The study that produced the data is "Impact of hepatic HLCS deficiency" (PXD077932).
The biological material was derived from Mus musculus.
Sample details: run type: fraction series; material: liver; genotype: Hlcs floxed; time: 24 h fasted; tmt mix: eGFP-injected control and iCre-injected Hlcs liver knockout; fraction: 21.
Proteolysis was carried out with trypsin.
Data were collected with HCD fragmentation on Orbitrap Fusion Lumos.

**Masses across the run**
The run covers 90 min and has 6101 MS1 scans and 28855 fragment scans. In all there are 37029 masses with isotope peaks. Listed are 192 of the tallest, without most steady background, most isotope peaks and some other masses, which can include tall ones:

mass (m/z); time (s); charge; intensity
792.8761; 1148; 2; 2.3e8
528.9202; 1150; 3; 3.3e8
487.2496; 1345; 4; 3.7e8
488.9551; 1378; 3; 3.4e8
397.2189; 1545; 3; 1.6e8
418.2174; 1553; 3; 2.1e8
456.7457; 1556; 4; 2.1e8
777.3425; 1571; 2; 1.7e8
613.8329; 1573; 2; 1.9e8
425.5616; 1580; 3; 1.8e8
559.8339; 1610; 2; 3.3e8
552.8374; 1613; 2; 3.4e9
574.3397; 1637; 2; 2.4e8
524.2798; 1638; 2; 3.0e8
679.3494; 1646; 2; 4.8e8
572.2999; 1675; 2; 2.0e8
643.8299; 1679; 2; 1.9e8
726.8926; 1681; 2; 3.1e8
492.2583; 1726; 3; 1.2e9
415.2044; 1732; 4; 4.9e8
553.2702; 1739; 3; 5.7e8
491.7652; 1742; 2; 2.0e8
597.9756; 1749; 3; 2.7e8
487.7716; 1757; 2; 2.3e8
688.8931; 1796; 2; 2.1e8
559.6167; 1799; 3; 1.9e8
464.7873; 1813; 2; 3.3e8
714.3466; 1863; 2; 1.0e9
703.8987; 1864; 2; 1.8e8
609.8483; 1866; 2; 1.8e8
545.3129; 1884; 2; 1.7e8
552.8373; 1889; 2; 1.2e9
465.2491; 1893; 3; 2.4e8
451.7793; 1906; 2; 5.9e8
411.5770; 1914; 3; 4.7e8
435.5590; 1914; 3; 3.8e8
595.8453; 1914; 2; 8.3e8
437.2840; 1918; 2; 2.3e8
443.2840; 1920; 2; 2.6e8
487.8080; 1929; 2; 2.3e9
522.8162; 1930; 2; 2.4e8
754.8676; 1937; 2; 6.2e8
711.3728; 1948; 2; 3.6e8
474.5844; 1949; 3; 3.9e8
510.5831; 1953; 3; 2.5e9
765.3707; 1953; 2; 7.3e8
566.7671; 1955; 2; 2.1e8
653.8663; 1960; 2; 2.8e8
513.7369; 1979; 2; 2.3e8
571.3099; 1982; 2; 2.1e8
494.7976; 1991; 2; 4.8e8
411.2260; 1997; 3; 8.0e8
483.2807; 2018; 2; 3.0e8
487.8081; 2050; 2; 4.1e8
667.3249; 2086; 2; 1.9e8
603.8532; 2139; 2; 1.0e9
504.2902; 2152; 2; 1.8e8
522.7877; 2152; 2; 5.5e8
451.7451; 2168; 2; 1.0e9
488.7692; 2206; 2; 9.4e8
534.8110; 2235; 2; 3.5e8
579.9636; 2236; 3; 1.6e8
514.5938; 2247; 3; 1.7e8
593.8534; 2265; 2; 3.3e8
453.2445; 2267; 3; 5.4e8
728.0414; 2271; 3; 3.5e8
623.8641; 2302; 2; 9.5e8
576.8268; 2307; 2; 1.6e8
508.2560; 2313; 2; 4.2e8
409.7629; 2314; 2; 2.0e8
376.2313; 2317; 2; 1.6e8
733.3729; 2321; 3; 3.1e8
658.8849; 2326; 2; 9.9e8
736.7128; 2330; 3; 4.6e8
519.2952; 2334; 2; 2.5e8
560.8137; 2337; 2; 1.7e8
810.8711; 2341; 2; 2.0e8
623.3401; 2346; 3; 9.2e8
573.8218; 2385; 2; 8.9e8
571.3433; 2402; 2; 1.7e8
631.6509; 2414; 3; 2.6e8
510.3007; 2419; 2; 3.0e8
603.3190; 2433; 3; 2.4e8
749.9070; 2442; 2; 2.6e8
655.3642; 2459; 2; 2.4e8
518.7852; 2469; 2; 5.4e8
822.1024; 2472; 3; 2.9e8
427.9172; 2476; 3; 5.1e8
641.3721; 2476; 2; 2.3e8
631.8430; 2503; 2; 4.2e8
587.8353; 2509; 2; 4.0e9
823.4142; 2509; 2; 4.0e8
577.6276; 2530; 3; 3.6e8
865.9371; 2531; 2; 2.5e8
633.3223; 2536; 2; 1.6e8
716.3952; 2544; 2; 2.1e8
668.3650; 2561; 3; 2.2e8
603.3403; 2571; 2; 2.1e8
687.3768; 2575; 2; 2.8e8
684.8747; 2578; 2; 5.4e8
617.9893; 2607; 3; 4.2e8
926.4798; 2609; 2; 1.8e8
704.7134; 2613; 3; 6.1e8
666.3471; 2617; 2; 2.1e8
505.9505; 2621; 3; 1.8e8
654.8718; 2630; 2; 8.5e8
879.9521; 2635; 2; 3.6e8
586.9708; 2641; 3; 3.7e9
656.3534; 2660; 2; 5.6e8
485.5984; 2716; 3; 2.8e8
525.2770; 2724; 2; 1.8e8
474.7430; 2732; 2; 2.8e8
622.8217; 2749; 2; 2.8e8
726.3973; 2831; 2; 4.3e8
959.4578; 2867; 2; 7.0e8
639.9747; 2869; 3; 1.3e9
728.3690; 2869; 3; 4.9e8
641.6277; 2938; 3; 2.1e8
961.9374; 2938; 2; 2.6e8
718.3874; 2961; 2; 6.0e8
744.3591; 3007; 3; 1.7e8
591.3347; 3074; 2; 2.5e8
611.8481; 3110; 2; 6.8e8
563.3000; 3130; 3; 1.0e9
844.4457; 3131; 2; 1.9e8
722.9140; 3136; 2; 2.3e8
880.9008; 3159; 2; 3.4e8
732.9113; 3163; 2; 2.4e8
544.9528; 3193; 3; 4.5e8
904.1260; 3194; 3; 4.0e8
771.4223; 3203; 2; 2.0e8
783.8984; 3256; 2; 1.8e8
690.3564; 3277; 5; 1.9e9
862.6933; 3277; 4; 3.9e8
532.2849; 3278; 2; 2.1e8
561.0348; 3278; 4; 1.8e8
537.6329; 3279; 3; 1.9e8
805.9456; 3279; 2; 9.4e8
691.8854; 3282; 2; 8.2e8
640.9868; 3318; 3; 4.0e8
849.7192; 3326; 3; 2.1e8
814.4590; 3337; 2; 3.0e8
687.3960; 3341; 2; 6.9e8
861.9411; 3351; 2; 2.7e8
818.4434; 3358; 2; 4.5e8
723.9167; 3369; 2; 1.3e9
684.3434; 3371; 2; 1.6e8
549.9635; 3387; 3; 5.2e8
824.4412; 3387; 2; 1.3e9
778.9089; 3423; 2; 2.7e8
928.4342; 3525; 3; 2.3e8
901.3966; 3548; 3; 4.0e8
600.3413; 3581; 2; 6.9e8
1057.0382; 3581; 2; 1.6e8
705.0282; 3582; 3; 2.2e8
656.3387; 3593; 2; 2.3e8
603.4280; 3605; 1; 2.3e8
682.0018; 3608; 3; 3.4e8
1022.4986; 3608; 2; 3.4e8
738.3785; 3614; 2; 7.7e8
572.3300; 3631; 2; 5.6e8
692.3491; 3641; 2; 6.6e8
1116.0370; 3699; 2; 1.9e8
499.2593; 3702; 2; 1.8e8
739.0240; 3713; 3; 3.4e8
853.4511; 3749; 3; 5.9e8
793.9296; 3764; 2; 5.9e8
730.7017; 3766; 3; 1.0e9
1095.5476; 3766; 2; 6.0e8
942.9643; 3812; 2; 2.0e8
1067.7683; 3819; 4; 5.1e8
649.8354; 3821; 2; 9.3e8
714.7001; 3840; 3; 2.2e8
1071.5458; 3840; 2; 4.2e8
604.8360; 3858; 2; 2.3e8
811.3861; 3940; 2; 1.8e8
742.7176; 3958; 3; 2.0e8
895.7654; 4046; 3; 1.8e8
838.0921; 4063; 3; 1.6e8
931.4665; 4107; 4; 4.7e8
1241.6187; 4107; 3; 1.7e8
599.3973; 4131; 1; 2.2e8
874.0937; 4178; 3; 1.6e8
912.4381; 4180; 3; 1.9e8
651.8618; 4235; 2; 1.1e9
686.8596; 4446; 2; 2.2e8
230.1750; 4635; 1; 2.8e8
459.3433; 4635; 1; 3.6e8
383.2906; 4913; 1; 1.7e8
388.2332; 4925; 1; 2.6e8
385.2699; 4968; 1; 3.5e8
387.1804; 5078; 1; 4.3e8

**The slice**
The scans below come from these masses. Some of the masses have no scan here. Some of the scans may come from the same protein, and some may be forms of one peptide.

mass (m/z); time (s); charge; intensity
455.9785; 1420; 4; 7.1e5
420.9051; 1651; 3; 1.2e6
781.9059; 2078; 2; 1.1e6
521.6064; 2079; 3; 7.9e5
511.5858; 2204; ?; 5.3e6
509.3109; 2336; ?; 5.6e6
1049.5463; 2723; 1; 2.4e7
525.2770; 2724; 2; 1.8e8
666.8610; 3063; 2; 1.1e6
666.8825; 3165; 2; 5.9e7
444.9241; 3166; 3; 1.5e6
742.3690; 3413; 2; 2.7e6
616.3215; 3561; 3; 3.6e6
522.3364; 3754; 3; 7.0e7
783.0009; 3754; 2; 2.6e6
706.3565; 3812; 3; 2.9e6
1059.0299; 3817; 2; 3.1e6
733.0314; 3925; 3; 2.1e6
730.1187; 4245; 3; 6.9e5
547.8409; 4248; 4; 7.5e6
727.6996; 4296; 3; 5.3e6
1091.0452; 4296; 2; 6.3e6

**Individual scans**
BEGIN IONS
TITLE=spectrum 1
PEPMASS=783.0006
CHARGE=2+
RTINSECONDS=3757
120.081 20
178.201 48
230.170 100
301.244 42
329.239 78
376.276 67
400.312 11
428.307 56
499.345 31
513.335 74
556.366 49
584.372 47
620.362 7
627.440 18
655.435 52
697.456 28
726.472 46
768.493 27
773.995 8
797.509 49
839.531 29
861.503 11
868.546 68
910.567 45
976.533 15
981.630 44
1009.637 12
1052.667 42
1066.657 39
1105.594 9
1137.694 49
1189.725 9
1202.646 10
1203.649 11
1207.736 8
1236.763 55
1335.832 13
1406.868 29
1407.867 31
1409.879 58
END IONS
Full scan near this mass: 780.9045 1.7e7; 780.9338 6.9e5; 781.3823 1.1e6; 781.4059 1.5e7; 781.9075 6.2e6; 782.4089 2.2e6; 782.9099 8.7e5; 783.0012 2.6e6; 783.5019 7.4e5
Leading candidate: [+229.1629]-VVAGVAAALAHK[+229.1629] (99%)
Protein: a variant or close relative of Hemoglobin subunit beta-1 (Hbb-b1, P02088)
Annotation: 376.276 (y1), 513.335 (y2), 584.372 (y3), 697.456 (y4), 768.493 (y5), 839.531 (y6), 910.567 (y7), 1009.637 (y8), 1066.657 (y9), 1137.694 (y10), 1236.763 (y11), 329.239 (b1), 428.307 (b2), 499.345 (b3), 556.366 (b4), 655.435 (b5), 726.472 (b6), 797.509 (b7), 868.546 (b8), 981.630 (b9), 1052.667 (b10), 1189.725 (b11), 301.244 (a1), 400.312 (a2), 627.440 (a5), 773.995 (parent-H2O++), 230.170 (cleaved tag)

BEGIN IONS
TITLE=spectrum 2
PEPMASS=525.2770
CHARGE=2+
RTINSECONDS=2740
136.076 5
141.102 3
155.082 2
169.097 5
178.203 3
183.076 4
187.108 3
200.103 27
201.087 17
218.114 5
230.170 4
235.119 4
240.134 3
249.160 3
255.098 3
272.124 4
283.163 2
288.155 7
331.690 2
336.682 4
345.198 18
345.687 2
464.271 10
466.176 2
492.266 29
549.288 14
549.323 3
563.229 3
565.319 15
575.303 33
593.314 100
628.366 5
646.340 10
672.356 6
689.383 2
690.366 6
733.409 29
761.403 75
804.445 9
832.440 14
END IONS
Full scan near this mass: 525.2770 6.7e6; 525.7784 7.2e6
Leading candidate: [+229.1629]-DFTPAAQA (99%)
Protein: Hemoglobin subunit beta-1 (Hbb-b1, P02088) (or a close relative)
Annotation: 218.114 (y2), 345.198 (b1), 492.266 (b2), 593.314 (b3), 690.366 (b4), 761.403 (b5), 832.440 (b6), 200.103 (y2-H2O), 201.087 (y2-NH3), 272.124 (y3-NH3), 575.303 (b3-H2O), 672.356 (b4-H2O), 464.271 (a2), 565.319 (a3), 733.409 (a5), 804.445 (a6), 141.102 (internal-PA-CO), 169.097 (internal-PA), 240.134 (internal-PAA), 230.170 (cleaved tag)

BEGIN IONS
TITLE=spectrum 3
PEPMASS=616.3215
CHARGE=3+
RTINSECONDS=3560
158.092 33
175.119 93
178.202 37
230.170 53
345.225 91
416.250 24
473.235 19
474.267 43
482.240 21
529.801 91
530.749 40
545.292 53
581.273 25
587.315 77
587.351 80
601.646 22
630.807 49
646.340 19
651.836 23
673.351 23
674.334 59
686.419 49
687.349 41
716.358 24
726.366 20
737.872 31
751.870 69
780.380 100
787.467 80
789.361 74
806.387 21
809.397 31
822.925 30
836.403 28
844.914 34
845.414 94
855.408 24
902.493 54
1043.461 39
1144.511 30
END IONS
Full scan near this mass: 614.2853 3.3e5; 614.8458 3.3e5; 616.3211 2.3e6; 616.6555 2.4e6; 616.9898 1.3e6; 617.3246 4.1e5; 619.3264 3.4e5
Leading candidate: [+229.1629]-WEEDRDTVIEGLR (99%)
Protein: 1-acyl-sn-glycerol-3-phosphate acyltransferase gamma (Agpat3, Q9D517)
Annotation: 175.119 (y1), 345.225 (y3), 474.267 (y4), 587.351 (y5), 686.419 (y6), 787.467 (y7), 902.493 (y8), 529.801 (y9++), 587.315 (y10++), 651.836 (y11++), 716.358 (y12++), 416.250 (b1), 545.292 (b2), 674.334 (b3), 789.361 (b4), 473.235 (b5++), 530.749 (b6++), 581.273 (b7++), 630.807 (b8++), 687.349 (b9++), 751.870 (b10++), 780.380 (b11++), 158.092 (y1-NH3), 1043.461 (b6-NH3), 1144.511 (b7-NH3), 646.340 (a3), 230.170 (cleaved tag)

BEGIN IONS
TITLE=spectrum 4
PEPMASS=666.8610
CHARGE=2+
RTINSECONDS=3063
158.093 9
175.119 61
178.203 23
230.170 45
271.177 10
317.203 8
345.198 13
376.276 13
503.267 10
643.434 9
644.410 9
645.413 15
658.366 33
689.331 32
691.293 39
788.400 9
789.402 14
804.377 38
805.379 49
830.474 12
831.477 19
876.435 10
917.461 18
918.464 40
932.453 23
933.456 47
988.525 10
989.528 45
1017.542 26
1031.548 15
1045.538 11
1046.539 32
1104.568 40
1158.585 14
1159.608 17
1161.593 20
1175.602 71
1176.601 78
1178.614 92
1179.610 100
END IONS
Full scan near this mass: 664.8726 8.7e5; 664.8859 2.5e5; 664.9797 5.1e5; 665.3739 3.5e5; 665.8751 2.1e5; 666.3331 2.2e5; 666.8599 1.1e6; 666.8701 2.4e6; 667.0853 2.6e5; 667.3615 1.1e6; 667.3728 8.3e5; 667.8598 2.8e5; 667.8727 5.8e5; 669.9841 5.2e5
Leading candidate: [+229.1629]-DC[+57.0215]GELILQR (99%)
Protein: Serine hydrolase-like protein (Serhl, Q9EPB5)
Annotation: 175.119 (y1), 988.525 (y8), 345.198 (b1), 691.293 (b4), 804.377 (b5), 917.461 (b6), 158.093 (y1-NH3), 317.203 (a1), 230.170 (cleaved tag)
Probable co-eluting peptide: [+229.1629]-SGEGEVSGLLR, 2+, precursor 666.87. Ions: 503.267 (b3), 644.410 (y6), 689.331 (b5), 788.400 (b6), 830.474 (y8), 932.453 (b8), 1045.538 (b9)

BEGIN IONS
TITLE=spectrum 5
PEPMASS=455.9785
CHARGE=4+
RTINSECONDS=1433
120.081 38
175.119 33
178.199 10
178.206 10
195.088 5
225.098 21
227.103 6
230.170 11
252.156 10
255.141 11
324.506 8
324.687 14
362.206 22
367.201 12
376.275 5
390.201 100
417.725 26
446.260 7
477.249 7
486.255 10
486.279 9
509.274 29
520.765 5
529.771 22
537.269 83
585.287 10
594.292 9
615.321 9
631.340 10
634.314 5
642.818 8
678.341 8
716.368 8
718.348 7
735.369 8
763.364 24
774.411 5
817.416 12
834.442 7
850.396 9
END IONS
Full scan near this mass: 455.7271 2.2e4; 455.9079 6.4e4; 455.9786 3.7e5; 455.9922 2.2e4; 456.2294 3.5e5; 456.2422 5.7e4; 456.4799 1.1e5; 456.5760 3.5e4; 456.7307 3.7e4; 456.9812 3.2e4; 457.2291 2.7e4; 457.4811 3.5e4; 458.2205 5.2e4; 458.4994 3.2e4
Leading candidate: [+229.1629]-C[+57.0215]FPESHTTEATRR (99%)
Protein: Bleomycin hydrolase (Blmh, Q8R016)
Annotation: 175.119 (y1), 252.156 (y4++), 367.201 (y6++), 834.442 (y7), 417.725 (y7++), 486.255 (y8++), 324.506 (y8+++), 529.771 (y9++), 594.292 (y10++), 642.818 (y11++), 390.201 (b1), 537.269 (b2), 763.364 (b4), 850.396 (b5), 486.279 (y4-NH3), 615.321 (y5-NH3), 716.368 (y6-NH3), 817.416 (y7-NH3), 477.249 (y8-H2O++), 520.765 (y9-H2O++), 585.287 (y10-H2O++), 362.206 (a1), 509.274 (a2), 735.369 (a4), 225.098 (internal-SH), 227.103 (internal-PE), 120.081 (imm. F), 230.170 (cleaved tag)

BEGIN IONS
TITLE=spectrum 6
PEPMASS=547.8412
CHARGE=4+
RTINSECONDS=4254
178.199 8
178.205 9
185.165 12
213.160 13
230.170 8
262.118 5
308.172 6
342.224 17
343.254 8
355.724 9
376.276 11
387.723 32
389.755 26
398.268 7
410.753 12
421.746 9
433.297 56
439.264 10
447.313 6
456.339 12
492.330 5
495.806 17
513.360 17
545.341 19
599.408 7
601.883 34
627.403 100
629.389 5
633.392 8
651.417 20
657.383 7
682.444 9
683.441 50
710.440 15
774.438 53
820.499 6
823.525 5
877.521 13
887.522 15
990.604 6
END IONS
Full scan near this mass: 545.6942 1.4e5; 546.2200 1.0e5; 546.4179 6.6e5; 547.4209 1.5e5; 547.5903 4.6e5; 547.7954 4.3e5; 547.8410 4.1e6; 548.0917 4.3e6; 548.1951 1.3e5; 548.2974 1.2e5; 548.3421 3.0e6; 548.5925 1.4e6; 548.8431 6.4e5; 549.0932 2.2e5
Leading candidate: [+229.1629]-LLGNM[+15.9949]IVIVLGHHLGK[+229.1629] (99%)
Protein: Hemoglobin subunit beta-1 (Hbb-b1, P02088) (or a close relative)
Annotation: 376.276 (y1), 433.297 (y2), 683.441 (y4), 342.224 (y4++), 820.499 (y5), 410.753 (y5++), 877.521 (y6), 439.264 (y6++), 990.604 (y7), 495.806 (y7++), 545.341 (y8++), 601.883 (y9++), 651.417 (y10++), 343.254 (b1), 456.339 (b2), 513.360 (b3), 627.403 (b4), 774.438 (b5), 887.522 (b6), 710.440 (b5-CH4SO), 823.525 (b6-CH4SO), 599.408 (a4), 185.165 (internal-IV-CO), 213.160 (internal-IV), 308.172 (internal-LGH), 230.170 (cleaved tag)

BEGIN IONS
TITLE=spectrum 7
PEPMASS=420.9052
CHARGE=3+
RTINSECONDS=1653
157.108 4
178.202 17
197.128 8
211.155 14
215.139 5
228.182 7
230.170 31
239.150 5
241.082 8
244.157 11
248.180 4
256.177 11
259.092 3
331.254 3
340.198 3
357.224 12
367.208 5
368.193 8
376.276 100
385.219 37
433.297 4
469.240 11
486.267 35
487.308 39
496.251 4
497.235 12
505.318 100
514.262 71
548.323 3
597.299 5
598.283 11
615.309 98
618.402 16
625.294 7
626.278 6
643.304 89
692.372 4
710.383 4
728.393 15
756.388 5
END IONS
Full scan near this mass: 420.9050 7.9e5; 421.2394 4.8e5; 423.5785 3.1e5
Leading candidate: RVEEELEK[+229.1629] (99%)
Protein: Arginine and glutamate-rich protein 1 (Arglu1, Q3UL36)
Annotation: 376.276 (y1), 505.318 (y2), 618.402 (y3), 256.177 (b2), 385.219 (b3), 514.262 (b4), 643.304 (b5), 756.388 (b6), 487.308 (y2-H2O), 244.157 (y2-H2O++), 239.150 (b2-NH3), 367.208 (b3-H2O), 368.193 (b3-NH3), 496.251 (b4-H2O), 497.235 (b4-NH3), 625.294 (b5-H2O), 626.278 (b5-NH3), 228.182 (a2), 357.224 (a3), 486.267 (a4), 615.309 (a5), 728.393 (a6), 241.082 (internal-EE-H2O), 259.092 (internal-EE), 230.170 (cleaved tag)

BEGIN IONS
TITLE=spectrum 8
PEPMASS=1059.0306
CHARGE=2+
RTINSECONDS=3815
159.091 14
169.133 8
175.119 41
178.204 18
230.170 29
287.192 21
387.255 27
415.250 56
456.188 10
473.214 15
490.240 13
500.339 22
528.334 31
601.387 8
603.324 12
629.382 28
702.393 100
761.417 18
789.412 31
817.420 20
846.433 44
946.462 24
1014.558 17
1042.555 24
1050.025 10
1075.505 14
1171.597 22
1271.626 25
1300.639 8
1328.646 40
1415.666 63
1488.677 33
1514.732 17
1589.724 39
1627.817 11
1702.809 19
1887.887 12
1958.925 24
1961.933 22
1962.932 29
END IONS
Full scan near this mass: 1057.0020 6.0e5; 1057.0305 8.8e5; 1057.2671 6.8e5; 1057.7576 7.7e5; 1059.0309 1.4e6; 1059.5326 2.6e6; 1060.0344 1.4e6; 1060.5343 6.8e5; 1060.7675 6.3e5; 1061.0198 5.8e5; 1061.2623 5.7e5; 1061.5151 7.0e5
Leading candidate: [+229.1629]-GQLTC[+57.0215]GPVEEDVLWER (99%)
Protein: Probable cysteine--tRNA ligase, mitochondrial (Cars2, Q8BYM8)
Annotation: 175.119 (y1), 490.240 (y3), 603.324 (y4), 702.393 (y5), 817.420 (y6), 946.462 (y7), 1075.505 (y8), 1271.626 (y10), 1328.646 (y11), 1488.677 (y12), 1589.724 (y13), 1702.809 (y14), 287.192 (b1), 415.250 (b2), 528.334 (b3), 629.382 (b4), 789.412 (b5), 846.433 (b6), 1042.555 (b8), 1171.597 (b9), 1300.639 (b10), 1415.666 (b11), 1514.732 (b12), 1627.817 (b13), 473.214 (y3-NH3), 387.255 (a2), 500.339 (a3), 601.387 (a4), 761.417 (a5), 1014.558 (a8), 1050.025 (parent-H2O++), 159.091 (imm. W), 230.170 (cleaved tag)

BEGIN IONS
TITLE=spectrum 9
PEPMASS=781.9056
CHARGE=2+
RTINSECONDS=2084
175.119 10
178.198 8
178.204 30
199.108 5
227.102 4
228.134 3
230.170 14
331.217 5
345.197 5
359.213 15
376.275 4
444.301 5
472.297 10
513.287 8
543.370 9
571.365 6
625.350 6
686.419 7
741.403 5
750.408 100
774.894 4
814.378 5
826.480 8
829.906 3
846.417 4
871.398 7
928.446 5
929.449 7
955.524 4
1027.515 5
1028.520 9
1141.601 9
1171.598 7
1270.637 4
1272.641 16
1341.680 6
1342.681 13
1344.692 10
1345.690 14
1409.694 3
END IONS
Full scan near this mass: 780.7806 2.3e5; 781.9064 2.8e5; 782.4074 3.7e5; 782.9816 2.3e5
Leading candidate: [+229.1629]-EIVM[+15.9949]ATQGPSER (90%)
Protein: Liprin-beta-2 (Ppfibp2, O35711)
Annotation: 175.119 (y1), 359.213 (b1), 472.297 (b2), 571.365 (b3), 928.446 (y9-CH4SO), 1027.515 (y10-CH4SO), 331.217 (a1), 444.301 (a2), 543.370 (a3), 230.170 (cleaved tag)

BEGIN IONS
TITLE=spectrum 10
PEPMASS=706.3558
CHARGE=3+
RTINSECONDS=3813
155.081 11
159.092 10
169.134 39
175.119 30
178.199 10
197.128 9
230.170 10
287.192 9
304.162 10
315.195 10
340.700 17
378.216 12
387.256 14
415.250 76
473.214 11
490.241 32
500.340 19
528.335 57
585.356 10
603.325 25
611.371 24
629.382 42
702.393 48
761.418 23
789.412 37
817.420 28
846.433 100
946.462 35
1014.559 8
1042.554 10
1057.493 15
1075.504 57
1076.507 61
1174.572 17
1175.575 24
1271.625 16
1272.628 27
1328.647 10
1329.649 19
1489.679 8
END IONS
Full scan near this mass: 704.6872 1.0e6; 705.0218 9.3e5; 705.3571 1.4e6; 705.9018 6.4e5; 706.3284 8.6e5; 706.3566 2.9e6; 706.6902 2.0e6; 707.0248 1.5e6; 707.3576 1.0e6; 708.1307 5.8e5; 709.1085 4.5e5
The same neutral mass as scan 8, at another charge and at about the same time. The peaks in common include that scan's y3, y4, y5, y6, y7, y8, y10 and y11.
Leading candidate: [+229.1629]-GQLTC[+57.0215]GPVEEDVLWER (99%)
Protein: Probable cysteine--tRNA ligase, mitochondrial (Cars2, Q8BYM8)
Annotation: 175.119 (y1), 304.162 (y2), 490.241 (y3), 603.325 (y4), 702.393 (y5), 817.420 (y6), 946.462 (y7), 1075.504 (y8), 1174.572 (y9), 1271.625 (y10), 1328.647 (y11), 287.192 (b1), 415.250 (b2), 528.335 (b3), 629.382 (b4), 789.412 (b5), 846.433 (b6), 1042.554 (b8), 473.214 (y3-NH3), 1057.493 (y8-H2O), 611.371 (b4-H2O), 387.256 (a2), 500.340 (a3), 761.418 (a5), 1014.559 (a8), 155.081 (internal-GP), 169.134 (internal-PV-CO), 197.128 (internal-PV), 159.092 (imm. W), 230.170 (cleaved tag), 1076.507 (y8 13C), 1175.575 (y9 13C)

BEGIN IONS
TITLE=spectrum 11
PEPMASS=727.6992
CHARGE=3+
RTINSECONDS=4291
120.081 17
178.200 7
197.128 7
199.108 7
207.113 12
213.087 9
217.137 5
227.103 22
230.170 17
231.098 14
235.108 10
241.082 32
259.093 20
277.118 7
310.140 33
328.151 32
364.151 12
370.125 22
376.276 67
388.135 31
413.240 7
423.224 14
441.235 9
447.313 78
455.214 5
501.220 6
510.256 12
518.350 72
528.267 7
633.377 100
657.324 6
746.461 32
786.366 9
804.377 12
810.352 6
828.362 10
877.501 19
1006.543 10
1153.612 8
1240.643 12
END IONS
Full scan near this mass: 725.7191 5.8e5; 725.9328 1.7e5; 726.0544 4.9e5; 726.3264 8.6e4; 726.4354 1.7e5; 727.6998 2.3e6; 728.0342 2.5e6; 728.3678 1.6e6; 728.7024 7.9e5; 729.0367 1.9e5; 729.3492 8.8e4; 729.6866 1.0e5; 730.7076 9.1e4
Leading candidate: EEEIPETISFEMLDAAK[+229.1629] (99%)
Protein: Protein FAM162A (Fam162a, Q9D6U8)
Annotation: 376.276 (y1), 447.313 (y2), 518.350 (y3), 633.377 (y4), 746.461 (y5), 877.501 (y6), 1006.543 (y7), 1153.612 (y8), 1240.643 (y9), 259.093 (b2), 388.135 (b3), 501.220 (b4), 828.362 (b7), 241.082 (b2-H2O), 370.125 (b3-H2O), 810.352 (b7-H2O), 231.098 (a2), 199.108 (internal-PE-CO), 207.113 (internal-SF-CO), 227.103 (internal-PE), 235.108 (internal-SF), 277.118 (internal-FE), 310.140 (internal-PET-H2O), 328.151 (internal-PET), 364.151 (internal-SFE), 441.235 (internal-IPET), 528.267 (internal-PETIS), 120.081 (imm. F), 230.170 (cleaved tag)

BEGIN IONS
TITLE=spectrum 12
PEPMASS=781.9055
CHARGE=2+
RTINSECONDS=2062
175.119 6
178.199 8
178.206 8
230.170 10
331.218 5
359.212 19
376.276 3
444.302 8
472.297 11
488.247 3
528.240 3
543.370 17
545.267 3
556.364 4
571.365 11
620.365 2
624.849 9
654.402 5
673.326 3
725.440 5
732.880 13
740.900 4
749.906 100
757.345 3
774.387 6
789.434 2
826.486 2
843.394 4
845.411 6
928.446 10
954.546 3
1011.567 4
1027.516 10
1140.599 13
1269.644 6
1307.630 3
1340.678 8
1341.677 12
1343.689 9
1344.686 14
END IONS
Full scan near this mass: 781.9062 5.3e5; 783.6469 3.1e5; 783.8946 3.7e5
The same precursor as scan 9 and at about the same time. Shared peaks include scan 9's b1, b2, b3 and y1.
Leading candidate: [+229.1629]-EIVM[+15.9949]ATQGPSER (99%)
Protein: Liprin-beta-2 (Ppfibp2, O35711)
Annotation: 175.119 (y1), 488.247 (y4), 545.267 (y5), 673.326 (y6), 845.411 (y8), 359.212 (b1), 472.297 (b2), 571.365 (b3), 789.434 (b5), 528.240 (y5-NH3), 757.345 (y7-NH3), 928.446 (y9-CH4SO), 1027.516 (y10-CH4SO), 1140.599 (y11-CH4SO), 654.402 (b4-CH4SO), 725.440 (b5-CH4SO), 826.486 (b6-CH4SO), 954.546 (b7-CH4SO), 1011.567 (b8-CH4SO), 331.218 (a1), 444.302 (a2), 543.370 (a3), 749.906 (parent-CH4SO++), 230.170 (cleaved tag)

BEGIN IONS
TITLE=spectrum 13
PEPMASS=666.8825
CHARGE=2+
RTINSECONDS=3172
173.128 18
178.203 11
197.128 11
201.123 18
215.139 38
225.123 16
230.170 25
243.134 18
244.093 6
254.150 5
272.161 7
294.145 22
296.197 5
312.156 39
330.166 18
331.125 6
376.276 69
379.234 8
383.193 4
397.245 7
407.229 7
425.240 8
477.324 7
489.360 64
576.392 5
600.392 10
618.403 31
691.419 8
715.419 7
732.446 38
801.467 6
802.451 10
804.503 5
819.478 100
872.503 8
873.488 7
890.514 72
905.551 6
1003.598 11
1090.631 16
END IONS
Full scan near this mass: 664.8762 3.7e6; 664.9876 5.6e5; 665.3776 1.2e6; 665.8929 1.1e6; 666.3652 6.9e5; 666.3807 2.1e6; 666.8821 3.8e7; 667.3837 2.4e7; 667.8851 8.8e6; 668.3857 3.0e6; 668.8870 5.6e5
Leading candidate: ELSLASNELK[+229.1629] (99%)
Protein: Ribonuclease inhibitor (Rnh1, Q91VI7)
Annotation: 376.276 (y1), 489.360 (y2), 618.403 (y3), 732.446 (y4), 819.478 (y5), 890.514 (y6), 1003.598 (y7), 1090.631 (y8), 243.134 (b2), 330.166 (b3), 600.392 (y3-H2O), 715.419 (y4-NH3), 801.467 (y5-H2O), 802.451 (y5-NH3), 872.503 (y6-H2O), 873.488 (y6-NH3), 225.123 (b2-H2O), 312.156 (b3-H2O), 425.240 (b4-H2O), 215.139 (a2), 173.128 (internal-LS-CO), 201.123 (internal-LS), 244.093 (internal-NE), 254.150 (internal-SLA-H2O), 272.161 (internal-SLA), 331.125 (internal-SNE), 230.170 (cleaved tag)

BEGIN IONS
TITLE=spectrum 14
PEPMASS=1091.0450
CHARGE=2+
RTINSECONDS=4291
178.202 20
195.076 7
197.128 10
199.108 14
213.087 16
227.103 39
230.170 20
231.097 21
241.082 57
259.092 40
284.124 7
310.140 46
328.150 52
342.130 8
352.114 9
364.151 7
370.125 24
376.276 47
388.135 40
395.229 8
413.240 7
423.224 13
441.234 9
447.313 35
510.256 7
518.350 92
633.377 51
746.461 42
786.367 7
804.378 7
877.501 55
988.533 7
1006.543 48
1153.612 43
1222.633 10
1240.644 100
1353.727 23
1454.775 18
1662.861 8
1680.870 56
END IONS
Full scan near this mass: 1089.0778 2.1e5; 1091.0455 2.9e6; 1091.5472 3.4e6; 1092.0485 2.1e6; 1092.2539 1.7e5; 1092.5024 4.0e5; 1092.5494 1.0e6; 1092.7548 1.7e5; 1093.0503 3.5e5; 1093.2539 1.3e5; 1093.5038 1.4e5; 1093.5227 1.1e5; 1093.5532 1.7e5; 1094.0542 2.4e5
The same neutral mass as scan 11, in a different charge state and at about the same time. Recurring here: that scan's y2, y3, y4, y5, y6, y7, y8 and y9.
Leading candidate: EEEIPETISFEMLDAAK[+229.1629] (99%)
Protein: Protein FAM162A (Fam162a, Q9D6U8)
Annotation: 376.276 (y1), 447.313 (y2), 518.350 (y3), 633.377 (y4), 746.461 (y5), 877.501 (y6), 1006.543 (y7), 1153.612 (y8), 1240.644 (y9), 1353.727 (y10), 1454.775 (y11), 1680.870 (y13), 259.092 (b2), 388.135 (b3), 988.533 (y7-H2O), 1222.633 (y9-H2O), 1662.861 (y13-H2O), 241.082 (b2-H2O), 370.125 (b3-H2O), 231.097 (a2), 199.108 (internal-PE-CO), 227.103 (internal-PE), 310.140 (internal-PET-H2O), 328.150 (internal-PET), 364.151 (internal-SFE), 441.234 (internal-IPET), 230.170 (cleaved tag)

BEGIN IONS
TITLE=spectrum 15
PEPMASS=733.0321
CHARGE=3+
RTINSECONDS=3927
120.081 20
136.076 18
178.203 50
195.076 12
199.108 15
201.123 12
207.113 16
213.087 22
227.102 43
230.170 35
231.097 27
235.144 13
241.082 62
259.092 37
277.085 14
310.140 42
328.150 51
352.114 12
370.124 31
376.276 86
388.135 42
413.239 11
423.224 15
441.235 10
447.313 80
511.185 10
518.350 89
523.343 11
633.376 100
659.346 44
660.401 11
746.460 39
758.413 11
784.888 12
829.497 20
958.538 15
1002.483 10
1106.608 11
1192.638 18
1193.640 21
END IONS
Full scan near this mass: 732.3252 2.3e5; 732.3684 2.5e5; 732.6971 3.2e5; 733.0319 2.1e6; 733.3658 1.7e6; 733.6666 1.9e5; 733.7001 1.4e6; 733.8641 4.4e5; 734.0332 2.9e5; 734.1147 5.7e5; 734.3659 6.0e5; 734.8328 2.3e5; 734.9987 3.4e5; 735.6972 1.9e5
Against scan 11, the neutral mass is about 16.00 Da heavier. Shared peaks include that scan's b2, b3, y1, y2, y3, y4 and y5.
Leading candidate: EEEIPETISFEM[+15.9949]LDAAK[+229.1629] (85%)
Protein: Protein FAM162A (Fam162a, Q9D6U8)
Annotation: 376.276 (y1), 447.313 (y2), 518.350 (y3), 633.376 (y4), 746.460 (y5), 259.092 (b2), 388.135 (b3), 829.497 (y6-CH4SO), 958.538 (y7-CH4SO), 1192.638 (y9-CH4SO), 241.082 (b2-H2O), 370.124 (b3-H2O), 231.097 (a2), 199.108 (internal-PE-CO), 201.123 (internal-IS), 227.102 (internal-PE), 277.085 (internal-EM[+15.9949]), 310.140 (internal-PET-H2O), 328.150 (internal-PET), 441.235 (internal-IPET), 511.185 (internal-SFEM[+15.9949]), 120.081 (imm. F), 230.170 (cleaved tag), 1193.640 (y9-CH4SO 13C)

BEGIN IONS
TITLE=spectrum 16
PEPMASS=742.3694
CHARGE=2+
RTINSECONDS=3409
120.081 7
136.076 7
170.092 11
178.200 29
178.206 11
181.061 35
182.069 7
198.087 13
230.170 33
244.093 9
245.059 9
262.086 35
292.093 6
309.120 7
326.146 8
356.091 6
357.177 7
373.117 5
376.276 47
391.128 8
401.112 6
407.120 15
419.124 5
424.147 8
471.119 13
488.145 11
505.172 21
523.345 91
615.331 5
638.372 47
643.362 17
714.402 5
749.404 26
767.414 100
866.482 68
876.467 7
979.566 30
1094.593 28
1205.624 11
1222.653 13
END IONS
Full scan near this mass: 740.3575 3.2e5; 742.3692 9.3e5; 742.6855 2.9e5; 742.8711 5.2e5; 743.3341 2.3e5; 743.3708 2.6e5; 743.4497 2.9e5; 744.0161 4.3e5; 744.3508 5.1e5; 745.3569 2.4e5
Leading candidate: NM[+15.9949]QDLVEDFK[+229.1629] (99%)
Protein: Keratin, type II cytoskeletal 5 (KRT5, P13647, Homo sapiens) (or a close relative), a common contaminant
Annotation: 376.276 (y1), 523.345 (y2), 638.372 (y3), 767.414 (y4), 866.482 (y5), 979.566 (y6), 1094.593 (y7), 1222.653 (y8), 262.086 (b2), 505.172 (b4), 749.404 (y4-H2O), 1205.624 (y8-NH3), 198.087 (b2-CH4SO), 245.059 (b2-NH3), 326.146 (b3-CH4SO), 373.117 (b3-NH3), 488.145 (b4-NH3), 244.093 (internal-QD), 357.177 (internal-QDL), 391.128 (internal-M[+15.9949]QD), 120.081 (imm. F), 230.170 (cleaved tag)

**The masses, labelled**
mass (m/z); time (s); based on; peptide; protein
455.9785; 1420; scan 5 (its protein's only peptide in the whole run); [+229.1629]-C[+57.0215]FPESHTTEATRR; Blmh (rests on one peptide)
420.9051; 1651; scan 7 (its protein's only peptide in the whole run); RVEEELEK[+229.1629]; Arglu1 (rests on one peptide)
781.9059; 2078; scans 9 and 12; [+229.1629]-EIVM[+15.9949]ATQGPSER; Ppfibp2
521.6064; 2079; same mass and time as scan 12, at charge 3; [+229.1629]-EIVM[+15.9949]ATQGPSER; Ppfibp2
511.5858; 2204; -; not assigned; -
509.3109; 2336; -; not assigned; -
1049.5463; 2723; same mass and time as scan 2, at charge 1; [+229.1629]-DFTPAAQA; Hbb-b1 (or a close relative)
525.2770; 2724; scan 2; [+229.1629]-DFTPAAQA; Hbb-b1 (or a close relative)
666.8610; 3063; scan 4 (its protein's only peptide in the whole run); [+229.1629]-DC[+57.0215]GELILQR; Serhl (rests on one peptide)
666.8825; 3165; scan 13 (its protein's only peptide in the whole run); ELSLASNELK[+229.1629]; Rnh1 (rests on one peptide)
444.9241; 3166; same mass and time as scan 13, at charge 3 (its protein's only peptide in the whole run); ELSLASNELK[+229.1629]; Rnh1 (rests on one peptide)
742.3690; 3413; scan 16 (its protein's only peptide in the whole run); NM[+15.9949]QDLVEDFK[+229.1629]; KRT5 of Homo sapiens (or a close relative), a contaminant (rests on one peptide)
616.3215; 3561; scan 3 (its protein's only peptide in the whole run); [+229.1629]-WEEDRDTVIEGLR; Agpat3 (rests on one peptide)
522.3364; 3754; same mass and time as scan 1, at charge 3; [+229.1629]-VVAGVAAALAHK[+229.1629]; a variant or close relative of Hbb-b1
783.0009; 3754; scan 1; [+229.1629]-VVAGVAAALAHK[+229.1629]; a variant or close relative of Hbb-b1
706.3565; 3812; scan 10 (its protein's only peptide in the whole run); [+229.1629]-GQLTC[+57.0215]GPVEEDVLWER; Cars2 (rests on one peptide)
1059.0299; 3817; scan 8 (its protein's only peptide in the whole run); [+229.1629]-GQLTC[+57.0215]GPVEEDVLWER; Cars2 (rests on one peptide)
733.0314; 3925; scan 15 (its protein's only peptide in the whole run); EEEIPETISFEM[+15.9949]LDAAK[+229.1629]; Fam162a (rests on one peptide)
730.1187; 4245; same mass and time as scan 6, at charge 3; [+229.1629]-LLGNM[+15.9949]IVIVLGHHLGK[+229.1629]; Hbb-b1 (or a close relative)
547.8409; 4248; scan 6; [+229.1629]-LLGNM[+15.9949]IVIVLGHHLGK[+229.1629]; Hbb-b1 (or a close relative)
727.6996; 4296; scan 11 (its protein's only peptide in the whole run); EEEIPETISFEMLDAAK[+229.1629]; Fam162a (rests on one peptide)
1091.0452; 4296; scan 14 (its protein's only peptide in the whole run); EEEIPETISFEMLDAAK[+229.1629]; Fam162a (rests on one peptide)

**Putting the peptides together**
- Scans 1, 2 and 6: 3 peptides of Hemoglobin subunit beta-1 (Hbb-b1, P02088) or of its close relatives.